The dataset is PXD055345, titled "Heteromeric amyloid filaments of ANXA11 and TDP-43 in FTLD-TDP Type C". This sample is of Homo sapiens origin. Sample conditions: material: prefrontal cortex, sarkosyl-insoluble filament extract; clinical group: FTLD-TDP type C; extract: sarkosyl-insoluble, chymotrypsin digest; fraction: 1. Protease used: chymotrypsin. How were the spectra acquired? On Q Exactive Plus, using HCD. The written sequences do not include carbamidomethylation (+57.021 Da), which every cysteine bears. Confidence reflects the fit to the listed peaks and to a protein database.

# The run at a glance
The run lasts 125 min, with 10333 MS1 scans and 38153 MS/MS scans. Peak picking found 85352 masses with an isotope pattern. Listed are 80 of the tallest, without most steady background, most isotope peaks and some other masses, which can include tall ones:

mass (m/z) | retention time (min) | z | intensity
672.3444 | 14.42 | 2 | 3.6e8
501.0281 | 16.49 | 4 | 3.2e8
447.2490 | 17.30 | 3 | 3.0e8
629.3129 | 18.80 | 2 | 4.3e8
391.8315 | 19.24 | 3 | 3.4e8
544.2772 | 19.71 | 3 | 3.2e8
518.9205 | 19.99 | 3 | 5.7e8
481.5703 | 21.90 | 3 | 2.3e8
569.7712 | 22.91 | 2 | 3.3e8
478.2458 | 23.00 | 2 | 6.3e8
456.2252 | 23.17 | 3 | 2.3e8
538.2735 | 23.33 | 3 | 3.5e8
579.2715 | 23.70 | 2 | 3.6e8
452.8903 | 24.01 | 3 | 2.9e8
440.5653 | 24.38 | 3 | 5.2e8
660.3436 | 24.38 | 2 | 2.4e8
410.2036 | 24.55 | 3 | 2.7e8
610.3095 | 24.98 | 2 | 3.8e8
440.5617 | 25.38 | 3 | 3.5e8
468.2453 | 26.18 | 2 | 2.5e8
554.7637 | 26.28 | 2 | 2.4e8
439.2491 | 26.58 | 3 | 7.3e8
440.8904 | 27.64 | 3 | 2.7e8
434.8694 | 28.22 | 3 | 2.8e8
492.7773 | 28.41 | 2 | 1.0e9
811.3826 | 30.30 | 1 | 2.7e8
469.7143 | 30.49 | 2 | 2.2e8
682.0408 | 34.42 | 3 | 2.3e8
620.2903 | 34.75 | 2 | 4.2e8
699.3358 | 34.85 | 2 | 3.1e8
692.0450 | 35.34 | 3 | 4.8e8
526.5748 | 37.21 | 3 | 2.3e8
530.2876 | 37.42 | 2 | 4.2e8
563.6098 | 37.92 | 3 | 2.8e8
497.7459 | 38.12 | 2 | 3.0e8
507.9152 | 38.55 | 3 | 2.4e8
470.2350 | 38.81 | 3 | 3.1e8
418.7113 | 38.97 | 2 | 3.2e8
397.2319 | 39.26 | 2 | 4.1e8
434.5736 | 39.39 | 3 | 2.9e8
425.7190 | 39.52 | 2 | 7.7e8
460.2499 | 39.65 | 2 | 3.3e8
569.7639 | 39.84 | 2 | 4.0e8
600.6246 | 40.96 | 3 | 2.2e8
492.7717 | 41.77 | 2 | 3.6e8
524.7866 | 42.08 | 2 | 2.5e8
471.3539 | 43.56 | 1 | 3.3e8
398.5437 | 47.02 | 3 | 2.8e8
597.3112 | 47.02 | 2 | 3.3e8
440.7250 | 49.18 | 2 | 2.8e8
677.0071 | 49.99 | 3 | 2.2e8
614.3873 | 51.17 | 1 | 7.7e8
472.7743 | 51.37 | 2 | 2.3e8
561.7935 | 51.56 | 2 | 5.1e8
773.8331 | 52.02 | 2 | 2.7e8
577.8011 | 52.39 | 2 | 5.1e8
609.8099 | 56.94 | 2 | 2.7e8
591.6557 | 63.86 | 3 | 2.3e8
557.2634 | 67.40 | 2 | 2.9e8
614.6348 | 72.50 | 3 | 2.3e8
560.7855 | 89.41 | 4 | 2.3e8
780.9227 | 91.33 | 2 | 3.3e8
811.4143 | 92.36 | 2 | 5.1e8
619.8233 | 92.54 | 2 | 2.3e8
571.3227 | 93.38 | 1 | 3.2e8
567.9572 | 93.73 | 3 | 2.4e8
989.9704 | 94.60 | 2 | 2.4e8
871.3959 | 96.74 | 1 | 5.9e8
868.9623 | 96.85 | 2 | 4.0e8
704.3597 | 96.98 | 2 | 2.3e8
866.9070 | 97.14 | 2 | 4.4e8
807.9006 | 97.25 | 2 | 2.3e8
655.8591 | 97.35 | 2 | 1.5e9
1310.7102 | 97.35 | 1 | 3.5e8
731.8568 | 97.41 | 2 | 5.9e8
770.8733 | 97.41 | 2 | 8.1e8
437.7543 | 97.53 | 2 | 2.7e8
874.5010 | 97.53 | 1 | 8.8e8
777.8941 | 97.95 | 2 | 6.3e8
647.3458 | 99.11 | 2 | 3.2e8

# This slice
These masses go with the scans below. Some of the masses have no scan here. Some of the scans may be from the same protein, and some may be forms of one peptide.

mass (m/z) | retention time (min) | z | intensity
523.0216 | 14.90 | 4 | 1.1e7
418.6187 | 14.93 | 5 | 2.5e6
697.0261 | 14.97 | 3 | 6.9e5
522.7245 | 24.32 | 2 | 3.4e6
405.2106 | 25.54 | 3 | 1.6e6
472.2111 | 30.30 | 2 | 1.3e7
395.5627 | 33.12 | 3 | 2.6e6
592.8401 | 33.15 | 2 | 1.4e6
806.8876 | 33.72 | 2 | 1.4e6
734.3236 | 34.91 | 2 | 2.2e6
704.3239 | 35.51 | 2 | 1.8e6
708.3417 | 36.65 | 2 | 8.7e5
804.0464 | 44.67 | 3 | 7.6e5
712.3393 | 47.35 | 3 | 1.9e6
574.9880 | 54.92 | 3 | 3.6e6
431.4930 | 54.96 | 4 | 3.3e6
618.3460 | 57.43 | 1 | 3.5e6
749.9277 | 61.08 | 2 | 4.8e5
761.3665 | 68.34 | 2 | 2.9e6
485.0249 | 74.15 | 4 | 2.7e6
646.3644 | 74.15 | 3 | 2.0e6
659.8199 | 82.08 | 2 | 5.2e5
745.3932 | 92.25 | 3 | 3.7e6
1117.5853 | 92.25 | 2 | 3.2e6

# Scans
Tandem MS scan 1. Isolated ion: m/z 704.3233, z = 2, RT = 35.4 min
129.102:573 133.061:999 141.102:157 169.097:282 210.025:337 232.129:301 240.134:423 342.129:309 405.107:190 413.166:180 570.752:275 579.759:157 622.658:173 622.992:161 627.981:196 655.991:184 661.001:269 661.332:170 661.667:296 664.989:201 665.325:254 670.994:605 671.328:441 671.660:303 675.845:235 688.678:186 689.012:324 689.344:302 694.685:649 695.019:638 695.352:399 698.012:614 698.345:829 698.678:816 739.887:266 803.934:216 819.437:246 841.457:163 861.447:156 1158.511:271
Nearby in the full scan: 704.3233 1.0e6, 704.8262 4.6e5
Top hit: QKVCEDLDTSVN
Estimated probability: 0.60
From: Non-selective voltage-gated ion channel VDAC2 (VDAC2, P45880), if the peptide is right
Marked peaks: [(133.061, "y1"), (240.134, "b2-NH3"), (232.129, "y2"), (1158.511, "b10-H2O"), (579.759, "b10-H2O²⁺")]

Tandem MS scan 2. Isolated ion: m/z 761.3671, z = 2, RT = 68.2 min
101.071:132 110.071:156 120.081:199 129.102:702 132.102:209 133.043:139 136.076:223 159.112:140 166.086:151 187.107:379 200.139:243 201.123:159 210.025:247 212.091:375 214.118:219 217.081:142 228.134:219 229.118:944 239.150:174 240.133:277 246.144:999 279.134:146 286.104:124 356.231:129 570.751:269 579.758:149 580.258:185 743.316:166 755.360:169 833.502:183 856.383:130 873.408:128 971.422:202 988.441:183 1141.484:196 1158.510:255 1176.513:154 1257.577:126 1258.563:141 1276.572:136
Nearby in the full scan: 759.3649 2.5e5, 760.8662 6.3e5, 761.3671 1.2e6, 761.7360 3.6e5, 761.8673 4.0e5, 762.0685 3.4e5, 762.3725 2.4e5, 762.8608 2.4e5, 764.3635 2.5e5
Top hit: QKVCEDLDTSVNL picked at isotope +1
Estimated probability: 0.99
From: Non-selective voltage-gated ion channel VDAC2 (VDAC2, P45880)
Marked peaks: [(246.144, "y2"), (229.118, "y2-NH3"), (187.107, "int SV"), (240.133, "b2-NH3"), (1158.510, "b10-H2O"), (228.134, "y2-H2O"), (214.118, "int VN"), (132.102, "y1"), (971.422, "b8-NH3"), (580.258, "b10-NH3²⁺"), (988.441, "b8"), (239.150, "b2-H2O"), (743.316, "b6-NH3"), (1176.513, "b10"), (579.758, "b10-H2O²⁺"), (217.081, "int DT"), (1258.563, "b11-NH3"), (159.112, "int SV-CO"), (133.043, "C(cam) immonium"), (101.071, "a1"), (856.383, "b7-NH3"), (356.231, "b3"), (873.408, "b7"), (1257.577, "b11-H2O")]

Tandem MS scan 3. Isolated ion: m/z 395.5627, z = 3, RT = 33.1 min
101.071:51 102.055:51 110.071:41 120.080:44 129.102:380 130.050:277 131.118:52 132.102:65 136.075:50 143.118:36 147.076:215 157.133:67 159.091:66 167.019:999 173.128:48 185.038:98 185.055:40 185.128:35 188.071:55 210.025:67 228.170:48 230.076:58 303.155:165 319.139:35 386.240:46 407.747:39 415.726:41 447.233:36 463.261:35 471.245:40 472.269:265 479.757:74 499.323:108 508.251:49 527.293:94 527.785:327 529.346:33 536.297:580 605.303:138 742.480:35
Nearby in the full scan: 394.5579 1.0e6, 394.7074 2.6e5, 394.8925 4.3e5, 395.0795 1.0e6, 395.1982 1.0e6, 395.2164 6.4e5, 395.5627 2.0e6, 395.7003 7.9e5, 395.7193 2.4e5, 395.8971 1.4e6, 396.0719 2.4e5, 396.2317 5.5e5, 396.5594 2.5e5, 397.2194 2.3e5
Top hit: LQEREQRLL
Estimated probability: 0.99
From: Mitochondrial adenyl nucleotide antiporter SLC25A23 (SLC25A23, Q9BV35)
Marked peaks: [(536.297, "y8²⁺"), (527.785, "y8-NH3²⁺"), (472.269, "y7²⁺"), (527.293, "b4"), (132.102, "y1"), (101.071, "Q immonium"), (102.055, "E immonium"), (407.747, "y6²⁺"), (463.261, "y7-H2O²⁺"), (529.346, "y4")]

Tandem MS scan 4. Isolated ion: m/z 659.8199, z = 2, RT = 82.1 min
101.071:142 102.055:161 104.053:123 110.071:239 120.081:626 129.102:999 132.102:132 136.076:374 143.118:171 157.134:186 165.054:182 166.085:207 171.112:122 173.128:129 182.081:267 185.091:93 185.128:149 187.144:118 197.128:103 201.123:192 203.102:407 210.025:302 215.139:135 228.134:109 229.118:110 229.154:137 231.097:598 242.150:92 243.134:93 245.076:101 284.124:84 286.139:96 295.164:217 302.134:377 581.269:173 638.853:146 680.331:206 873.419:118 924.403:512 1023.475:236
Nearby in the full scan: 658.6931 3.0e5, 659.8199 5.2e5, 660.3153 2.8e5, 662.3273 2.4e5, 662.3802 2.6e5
Top hit: HSLENVEDVLY picked at isotope +1
Estimated probability: 0.99
From: Mitochondrial adenyl nucleotide antiporter SLC25A23 (SLC25A23, Q9BV35)
Marked peaks: [(924.403, "b8"), (136.076, "Y immonium"), (182.081, "y1"), (110.071, "H immonium"), (1023.475, "b9"), (295.164, "y2"), (680.331, "b6"), (581.269, "b5"), (102.055, "E immonium")]

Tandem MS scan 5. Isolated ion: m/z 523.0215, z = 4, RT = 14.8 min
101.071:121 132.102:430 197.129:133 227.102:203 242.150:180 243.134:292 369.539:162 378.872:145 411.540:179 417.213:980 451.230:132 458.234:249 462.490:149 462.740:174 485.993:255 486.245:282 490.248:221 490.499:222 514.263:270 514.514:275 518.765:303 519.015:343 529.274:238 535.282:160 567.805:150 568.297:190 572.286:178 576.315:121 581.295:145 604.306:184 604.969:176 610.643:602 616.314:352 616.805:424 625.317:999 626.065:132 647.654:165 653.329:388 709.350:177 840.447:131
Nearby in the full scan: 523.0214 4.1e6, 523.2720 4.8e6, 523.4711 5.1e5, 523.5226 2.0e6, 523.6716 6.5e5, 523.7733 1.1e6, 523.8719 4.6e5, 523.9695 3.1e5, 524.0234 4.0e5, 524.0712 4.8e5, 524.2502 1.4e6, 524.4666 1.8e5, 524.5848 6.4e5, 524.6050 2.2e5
Top hit: RRRRGEEGHDPKEPEQL
Estimated probability: 0.90
From: Heterogeneous nuclear ribonucleoprotein A3 (HNRNPA3, P51991)
Marked peaks: [(625.317, "b10²⁺"), (417.213, "b10³⁺"), (610.643, "b15³⁺"), (132.102, "y1"), (616.805, "b10-NH3²⁺"), (653.329, "b16³⁺"), (616.314, "b10-H2O²⁺"), (519.015, "p-NH3⁴⁺ iso1"), (518.765, "p-NH3⁴⁺"), (243.134, "y2-NH3"), (227.102, "int EP"), (242.150, "y2-H2O"), (709.350, "int PKEPEQ"), (535.282, "b13³⁺"), (567.805, "b9²⁺"), (378.872, "b9³⁺"), (581.295, "int PKEPE"), (840.447, "y7"), (101.071, "Q immonium")]

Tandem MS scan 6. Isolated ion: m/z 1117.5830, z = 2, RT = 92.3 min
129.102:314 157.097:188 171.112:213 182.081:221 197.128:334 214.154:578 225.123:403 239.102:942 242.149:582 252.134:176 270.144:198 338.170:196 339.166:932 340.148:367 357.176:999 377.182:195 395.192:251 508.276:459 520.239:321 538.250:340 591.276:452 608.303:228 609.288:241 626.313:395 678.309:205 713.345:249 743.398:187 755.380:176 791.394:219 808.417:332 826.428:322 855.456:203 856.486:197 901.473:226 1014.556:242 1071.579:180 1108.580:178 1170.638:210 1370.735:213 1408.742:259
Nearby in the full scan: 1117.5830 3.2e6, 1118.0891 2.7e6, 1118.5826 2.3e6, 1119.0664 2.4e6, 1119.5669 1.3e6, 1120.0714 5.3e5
Top hit: QLDPTASISAKVNNSSLIGVGY
Estimated probability: 0.90
From: Non-selective voltage-gated ion channel VDAC2 (VDAC2, P45880)
Marked peaks: [(357.176, "b3"), (239.102, "y2"), (339.166, "b3-H2O"), (242.149, "b2"), (214.154, "a2"), (508.276, "y5"), (225.123, "b2-NH3"), (626.313, "b6"), (340.148, "b3-NH3"), (538.250, "b5-NH3"), (808.417, "b8-H2O"), (826.428, "b8"), (129.102, "int GV-CO"), (1408.742, "y14"), (395.192, "y4"), (713.345, "b7"), (609.288, "b6-NH3"), (608.303, "b6-H2O"), (182.081, "y1"), (171.112, "int IG"), (270.144, "int PTA"), (338.170, "y3"), (377.182, "y4-H2O"), (157.097, "int GV"), (1108.580, "p-H2O²⁺"), (252.134, "int PTA-H2O"), (755.380, "b15-NH3²⁺")]

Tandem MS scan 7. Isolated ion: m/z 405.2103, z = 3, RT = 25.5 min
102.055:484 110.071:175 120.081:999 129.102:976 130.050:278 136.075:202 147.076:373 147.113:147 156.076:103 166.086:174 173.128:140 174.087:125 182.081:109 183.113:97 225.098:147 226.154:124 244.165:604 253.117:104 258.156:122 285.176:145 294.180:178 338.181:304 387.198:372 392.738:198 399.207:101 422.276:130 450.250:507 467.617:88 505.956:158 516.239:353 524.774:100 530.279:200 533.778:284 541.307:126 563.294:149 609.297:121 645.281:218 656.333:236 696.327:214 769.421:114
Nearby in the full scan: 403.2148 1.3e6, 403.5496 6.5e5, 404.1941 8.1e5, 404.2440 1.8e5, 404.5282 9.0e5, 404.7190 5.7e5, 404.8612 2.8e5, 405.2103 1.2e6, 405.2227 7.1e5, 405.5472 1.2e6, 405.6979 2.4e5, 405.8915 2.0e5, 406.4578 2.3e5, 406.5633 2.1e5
Top hit: RTEEEFKKF
Estimated probability: 0.99
From: Protein disulfide-isomerase A3 (PDIA3, P30101)
Marked peaks: [(120.081, "F immonium"), (102.055, "E immonium"), (387.198, "b3"), (516.239, "b4"), (645.281, "b5"), (294.180, "y2"), (166.086, "y1"), (285.176, "y4²⁺"), (422.276, "y3"), (258.156, "b2"), (399.207, "p-H2O³⁺"), (524.774, "b8²⁺")]

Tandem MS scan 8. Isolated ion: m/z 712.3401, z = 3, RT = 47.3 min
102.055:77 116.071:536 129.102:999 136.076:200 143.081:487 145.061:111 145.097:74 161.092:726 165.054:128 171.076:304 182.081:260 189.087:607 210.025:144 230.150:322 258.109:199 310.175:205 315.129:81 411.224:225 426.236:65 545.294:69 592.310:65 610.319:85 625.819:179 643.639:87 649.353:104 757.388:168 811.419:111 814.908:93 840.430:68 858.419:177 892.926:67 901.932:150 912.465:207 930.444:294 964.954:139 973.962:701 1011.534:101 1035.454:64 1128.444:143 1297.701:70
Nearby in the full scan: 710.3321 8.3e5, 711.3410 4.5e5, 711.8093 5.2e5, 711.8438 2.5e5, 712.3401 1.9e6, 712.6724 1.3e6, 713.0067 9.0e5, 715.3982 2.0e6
Top hit: STSGSSN[+0.9840]TDTGKVTGTLETKY
Estimated probability: 0.98
From: Non-selective voltage-gated ion channel VDAC2 (VDAC2, P45880)
Marked peaks: [(161.092, "a2"), (973.962, "y19²⁺"), (189.087, "b2"), (230.150, "int TK"), (171.076, "b2-H2O"), (930.444, "y18²⁺"), (182.081, "y1"), (411.224, "y3"), (912.465, "y8"), (310.175, "y2"), (136.076, "Y immonium"), (258.109, "b3-H2O"), (858.419, "y16²⁺"), (757.388, "y14²⁺"), (901.932, "y17²⁺"), (964.954, "y19-H2O²⁺"), (811.419, "y7"), (145.061, "int SG"), (649.353, "y12²⁺"), (1011.534, "y9"), (814.908, "y15²⁺"), (315.129, "b4-H2O"), (102.055, "E immonium"), (1297.701, "y12"), (892.926, "y17-H2O²⁺")]

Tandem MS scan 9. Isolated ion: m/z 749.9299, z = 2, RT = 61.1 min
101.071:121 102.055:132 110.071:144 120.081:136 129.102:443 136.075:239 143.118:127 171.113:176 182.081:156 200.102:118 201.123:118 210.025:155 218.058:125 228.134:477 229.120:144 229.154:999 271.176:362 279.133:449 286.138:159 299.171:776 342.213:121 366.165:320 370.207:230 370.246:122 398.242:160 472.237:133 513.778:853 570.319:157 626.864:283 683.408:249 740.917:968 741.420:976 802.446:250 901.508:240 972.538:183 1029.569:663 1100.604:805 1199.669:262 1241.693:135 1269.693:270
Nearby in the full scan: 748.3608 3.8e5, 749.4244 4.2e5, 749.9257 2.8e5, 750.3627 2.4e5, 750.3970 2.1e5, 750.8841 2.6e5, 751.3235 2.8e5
Top hit: VAGAVAGAVSRTGTAPL picked at isotope +1
Estimated probability: 0.90
From: Mitochondrial adenyl nucleotide antiporter SLC25A23 (SLC25A23, Q9BV35)
Marked peaks: [(229.154, "y2"), (1100.604, "y12"), (299.171, "b4"), (1029.569, "y11"), (228.134, "b3"), (271.176, "a4"), (1269.693, "b15"), (1199.669, "y13"), (802.446, "y8"), (901.508, "y9"), (972.538, "y10"), (171.113, "b2"), (398.242, "b5"), (1241.693, "a15"), (143.118, "a2"), (370.246, "a5"), (200.102, "int AGA")]

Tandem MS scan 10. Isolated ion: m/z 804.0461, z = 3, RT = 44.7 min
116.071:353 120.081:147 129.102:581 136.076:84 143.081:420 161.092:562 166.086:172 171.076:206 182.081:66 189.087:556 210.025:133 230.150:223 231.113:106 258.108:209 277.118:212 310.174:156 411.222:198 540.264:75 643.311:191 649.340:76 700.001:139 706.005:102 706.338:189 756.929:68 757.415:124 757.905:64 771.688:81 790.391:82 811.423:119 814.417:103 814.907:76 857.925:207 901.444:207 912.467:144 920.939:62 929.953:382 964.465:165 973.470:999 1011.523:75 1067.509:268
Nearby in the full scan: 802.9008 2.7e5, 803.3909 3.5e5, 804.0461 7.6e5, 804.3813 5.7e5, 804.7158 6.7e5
Against scan 8, this peptide measures about 275.12 Da heavier. Recurring here: scan 8's y1, y2, y3, y7, y8 and y9.
Top hit: EFSTSGSSNTDTGKVTGTLETKY
Estimated probability: 0.99
From: Non-selective voltage-gated ion channel VDAC2 (VDAC2, P45880)
Marked peaks: [(973.470, "y19²⁺"), (161.092, "int ST-CO"), (189.087, "int ST"), (929.953, "y18²⁺"), (1067.509, "y21²⁺"), (230.150, "int TK"), (277.118, "b2"), (901.444, "y17²⁺"), (857.925, "y16²⁺"), (171.076, "int ST-H2O"), (411.222, "y3"), (964.465, "y19-H2O²⁺"), (310.174, "y2"), (120.081, "F immonium"), (912.467, "y8"), (811.423, "y7"), (814.417, "y15²⁺"), (136.076, "Y immonium"), (540.264, "y4"), (1011.523, "y9"), (182.081, "y1"), (920.939, "y18-H2O²⁺")]

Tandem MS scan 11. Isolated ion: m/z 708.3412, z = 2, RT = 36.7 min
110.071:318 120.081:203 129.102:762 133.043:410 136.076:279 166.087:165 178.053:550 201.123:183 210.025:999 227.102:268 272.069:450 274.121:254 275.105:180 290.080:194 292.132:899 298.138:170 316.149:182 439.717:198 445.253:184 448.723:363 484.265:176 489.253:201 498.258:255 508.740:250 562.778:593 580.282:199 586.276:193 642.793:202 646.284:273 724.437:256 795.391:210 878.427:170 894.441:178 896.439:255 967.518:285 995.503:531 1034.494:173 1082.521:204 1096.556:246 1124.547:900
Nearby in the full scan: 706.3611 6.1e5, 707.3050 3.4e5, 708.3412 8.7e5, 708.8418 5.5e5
Top hit: unassigned

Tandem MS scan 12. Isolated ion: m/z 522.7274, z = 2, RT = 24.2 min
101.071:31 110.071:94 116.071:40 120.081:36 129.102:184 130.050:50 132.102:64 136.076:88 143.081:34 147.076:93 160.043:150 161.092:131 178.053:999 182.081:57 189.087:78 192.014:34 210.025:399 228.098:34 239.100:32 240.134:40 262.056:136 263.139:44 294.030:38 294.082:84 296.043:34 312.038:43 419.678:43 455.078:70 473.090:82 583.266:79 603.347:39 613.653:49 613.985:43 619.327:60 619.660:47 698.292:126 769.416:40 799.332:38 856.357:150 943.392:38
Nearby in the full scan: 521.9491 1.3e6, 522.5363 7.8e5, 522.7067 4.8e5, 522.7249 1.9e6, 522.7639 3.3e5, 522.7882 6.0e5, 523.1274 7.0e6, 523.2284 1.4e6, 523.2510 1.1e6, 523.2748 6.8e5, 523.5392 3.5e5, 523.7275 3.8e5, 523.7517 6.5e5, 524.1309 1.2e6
Top hit: TSGTN[+0.9840]CTRF
Estimated probability: 0.90
From: Non-selective voltage-gated ion channel VDAC2 (VDAC2, P45880)
Marked peaks: [(856.357, "y7"), (161.092, "a2"), (698.292, "y5"), (583.266, "y4"), (189.087, "b2"), (419.678, "y7-H2O²⁺"), (799.332, "y6"), (943.392, "y8"), (120.081, "F immonium"), (228.098, "b3-H2O")]

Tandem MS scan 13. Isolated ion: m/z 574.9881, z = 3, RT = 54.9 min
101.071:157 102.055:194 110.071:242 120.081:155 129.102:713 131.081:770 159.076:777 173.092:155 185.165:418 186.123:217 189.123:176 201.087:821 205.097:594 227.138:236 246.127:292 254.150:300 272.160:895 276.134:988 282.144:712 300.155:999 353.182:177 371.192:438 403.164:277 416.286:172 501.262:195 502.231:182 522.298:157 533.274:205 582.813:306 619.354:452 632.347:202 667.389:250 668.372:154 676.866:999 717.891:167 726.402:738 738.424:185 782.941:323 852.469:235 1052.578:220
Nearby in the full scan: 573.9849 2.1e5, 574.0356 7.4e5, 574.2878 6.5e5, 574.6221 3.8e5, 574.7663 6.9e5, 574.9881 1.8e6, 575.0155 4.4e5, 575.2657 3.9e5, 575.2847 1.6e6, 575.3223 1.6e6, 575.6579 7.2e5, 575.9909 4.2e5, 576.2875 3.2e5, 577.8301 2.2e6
Top hit: SALVDGKSINAGGHKVGL
Estimated probability: 0.99
From: Non-selective voltage-gated ion channel VDAC2 (VDAC2, P45880)
Marked peaks: [(676.866, "y14²⁺"), (272.160, "b3"), (159.076, "b2"), (131.081, "a2"), (726.402, "y15²⁺"), (619.354, "y13²⁺"), (371.192, "b8-NH3²⁺"), (782.941, "y16²⁺"), (254.150, "b3-H2O"), (667.389, "y7"), (110.071, "H immonium"), (852.469, "y9"), (1052.578, "y11"), (186.123, "int GK"), (738.424, "y8"), (189.123, "y2"), (416.286, "y4"), (717.891, "y15-NH3²⁺"), (522.298, "y16³⁺")]

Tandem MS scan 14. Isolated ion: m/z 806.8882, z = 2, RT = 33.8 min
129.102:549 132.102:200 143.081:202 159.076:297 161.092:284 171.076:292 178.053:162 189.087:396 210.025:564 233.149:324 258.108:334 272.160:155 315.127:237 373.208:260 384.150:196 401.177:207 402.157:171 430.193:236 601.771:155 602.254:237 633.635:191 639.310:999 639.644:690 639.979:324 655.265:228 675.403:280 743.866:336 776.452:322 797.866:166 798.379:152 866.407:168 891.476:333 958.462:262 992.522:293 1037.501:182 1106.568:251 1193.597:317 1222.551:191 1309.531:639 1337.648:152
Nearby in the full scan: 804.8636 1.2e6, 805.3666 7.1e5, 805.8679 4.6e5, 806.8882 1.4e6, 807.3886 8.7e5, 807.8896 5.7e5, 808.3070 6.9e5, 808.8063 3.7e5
Top hit: STSGSSNTDTGKVTGTL
Estimated probability: 0.99
From: Non-selective voltage-gated ion channel VDAC2 (VDAC2, P45880)
Marked peaks: [(189.087, "b2"), (258.108, "b3-H2O"), (891.476, "y9"), (233.149, "y2"), (776.452, "y8"), (1193.597, "y12"), (159.076, "int TG"), (992.522, "y10"), (171.076, "b2-H2O"), (161.092, "a2"), (675.403, "y7"), (373.208, "y4-H2O"), (1106.568, "y11"), (315.127, "b4-H2O"), (132.102, "y1"), (1222.551, "b13"), (402.157, "b5-H2O"), (272.160, "y3-H2O"), (1337.648, "y14"), (798.379, "p-NH3²⁺")]

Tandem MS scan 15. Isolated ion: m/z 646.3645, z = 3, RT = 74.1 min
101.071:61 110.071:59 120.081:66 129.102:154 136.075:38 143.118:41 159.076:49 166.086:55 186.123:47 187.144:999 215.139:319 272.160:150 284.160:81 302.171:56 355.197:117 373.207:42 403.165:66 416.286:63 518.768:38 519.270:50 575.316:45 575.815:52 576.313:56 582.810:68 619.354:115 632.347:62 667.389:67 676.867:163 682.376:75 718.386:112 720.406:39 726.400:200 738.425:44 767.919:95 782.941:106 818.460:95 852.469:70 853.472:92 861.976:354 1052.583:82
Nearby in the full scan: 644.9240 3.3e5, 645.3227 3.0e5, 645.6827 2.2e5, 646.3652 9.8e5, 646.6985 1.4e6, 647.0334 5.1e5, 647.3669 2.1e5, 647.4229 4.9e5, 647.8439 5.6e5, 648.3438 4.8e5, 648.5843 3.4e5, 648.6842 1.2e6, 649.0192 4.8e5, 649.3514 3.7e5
Relative to scan 13, this peptide measures about 214.13 Da heavier. The peaks in common include scan 13's y7, y8, y9, y11, y13²⁺, y14²⁺, y15²⁺ and y16²⁺. Moved by the same mass: scan 13's b2 to 373.207 (b4 here).
Top hit: TLSALVDGKSINAGGHKVGL
Estimated probability: 0.99
From: Non-selective voltage-gated ion channel VDAC2 (VDAC2, P45880)
Marked peaks: [(187.144, "a2"), (861.976, "y18²⁺"), (215.139, "b2"), (726.400, "y15²⁺"), (676.867, "y14²⁺"), (272.160, "int LSA"), (355.197, "b4-H2O"), (619.354, "y13²⁺"), (782.941, "y16²⁺"), (818.460, "y17²⁺"), (1052.583, "y11"), (284.160, "b3-H2O"), (682.376, "b7-H2O"), (852.469, "y9"), (667.389, "y7"), (416.286, "y4"), (110.071, "H immonium"), (302.171, "b3"), (159.076, "int SA"), (186.123, "int GK"), (738.425, "y8"), (373.207, "b4")]

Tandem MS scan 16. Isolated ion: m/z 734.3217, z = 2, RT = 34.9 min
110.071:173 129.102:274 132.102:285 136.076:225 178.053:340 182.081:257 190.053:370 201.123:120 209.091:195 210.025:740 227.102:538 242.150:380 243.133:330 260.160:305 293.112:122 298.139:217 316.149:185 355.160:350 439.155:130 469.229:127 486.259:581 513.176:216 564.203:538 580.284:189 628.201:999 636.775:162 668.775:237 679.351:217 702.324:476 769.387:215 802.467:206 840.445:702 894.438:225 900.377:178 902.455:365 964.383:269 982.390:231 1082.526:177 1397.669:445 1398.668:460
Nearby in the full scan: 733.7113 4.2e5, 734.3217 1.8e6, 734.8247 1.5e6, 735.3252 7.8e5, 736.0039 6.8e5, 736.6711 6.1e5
Top hit: [+42.0106]-M[+15.9949]EGHDPKEPEQL
Estimated probability: 0.99
From: a variant or close relative of Heterogeneous nuclear ribonucleoprotein A3 (HNRNPA3, P51991)
Marked peaks: [(628.201, "b5"), (840.445, "y7"), (486.259, "y4"), (564.203, "b5-CH4SO"), (702.324, "p-CH4SO²⁺"), (242.150, "y2-H2O"), (190.053, "b1"), (355.160, "int PEQ"), (243.133, "y2-NH3"), (260.160, "y2"), (132.102, "y1"), (964.383, "b8-H2O"), (668.775, "b11²⁺"), (982.390, "b8"), (513.176, "b4"), (110.071, "H immonium"), (439.155, "int EGHD"), (469.229, "y4-NH3")]

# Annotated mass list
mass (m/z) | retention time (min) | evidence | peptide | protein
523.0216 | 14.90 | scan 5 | RRRRGEEGHDPKEPEQL | HNRNPA3
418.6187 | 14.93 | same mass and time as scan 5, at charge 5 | RRRRGEEGHDPKEPEQL | HNRNPA3
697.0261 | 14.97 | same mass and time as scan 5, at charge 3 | RRRRGEEGHDPKEPEQL | HNRNPA3
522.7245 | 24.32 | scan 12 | TSGTN[+0.9840]CTRF | VDAC2
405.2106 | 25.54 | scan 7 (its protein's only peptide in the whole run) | RTEEEFKKF | PDIA3 (rests on one peptide)
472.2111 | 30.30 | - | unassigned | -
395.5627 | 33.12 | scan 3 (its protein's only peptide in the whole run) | LQEREQRLL | SLC25A23 (rests on one peptide)
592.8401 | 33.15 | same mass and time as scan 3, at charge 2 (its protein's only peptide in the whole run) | LQEREQRLL | SLC25A23 (rests on one peptide)
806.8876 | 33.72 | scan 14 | STSGSSNTDTGKVTGTL | VDAC2
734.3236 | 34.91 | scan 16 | [+42.0106]-M[+15.9949]EGHDPKEPEQL | a variant or close relative of HNRNPA3
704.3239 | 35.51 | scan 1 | QKVCEDLDTSVN (uncertain) | VDAC2, if the peptide is right
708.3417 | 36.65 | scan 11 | unassigned | -
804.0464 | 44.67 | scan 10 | EFSTSGSSNTDTGKVTGTLETKY | VDAC2
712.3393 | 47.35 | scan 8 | STSGSSN[+0.9840]TDTGKVTGTLETKY | VDAC2
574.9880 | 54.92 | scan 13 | SALVDGKSINAGGHKVGL | VDAC2
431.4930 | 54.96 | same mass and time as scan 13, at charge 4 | SALVDGKSINAGGHKVGL | VDAC2
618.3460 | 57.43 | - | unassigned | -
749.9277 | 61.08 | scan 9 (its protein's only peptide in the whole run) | VAGAVAGAVSRTGTAPL picked at isotope +1 | SLC25A23 (rests on one peptide)
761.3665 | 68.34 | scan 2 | QKVCEDLDTSVNL picked at isotope +1 | VDAC2
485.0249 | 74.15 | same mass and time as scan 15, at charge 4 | TLSALVDGKSINAGGHKVGL | VDAC2
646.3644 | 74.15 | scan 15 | TLSALVDGKSINAGGHKVGL | VDAC2
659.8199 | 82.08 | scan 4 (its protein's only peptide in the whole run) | HSLENVEDVLY picked at isotope +1 | SLC25A23 (rests on one peptide)
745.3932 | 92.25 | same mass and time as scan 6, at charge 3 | QLDPTASISAKVNNSSLIGVGY | VDAC2
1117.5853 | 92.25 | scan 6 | QLDPTASISAKVNNSSLIGVGY | VDAC2

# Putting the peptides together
- Scans 2, 6, 8, 10, 12, 13, 14 and 15: 8 peptides of Non-selective voltage-gated ion channel VDAC2 (VDAC2, P45880). These scans cover residues 51-73, 207-219, 222-230, 237-258 and 269-288 of its 294 residues. Scan 1 may belong here too.
- Scans 3, 4 and 9: 3 peptides of Mitochondrial adenyl nucleotide antiporter SLC25A23 (SLC25A23, Q9BV35). These scans cover residues 75-83, 145-155 and 190-206 of its 468 residues.
- Scans 5 and 16: 2 peptides of Heterogeneous nuclear ribonucleoprotein A3 (HNRNPA3, P51991) or of its close relatives.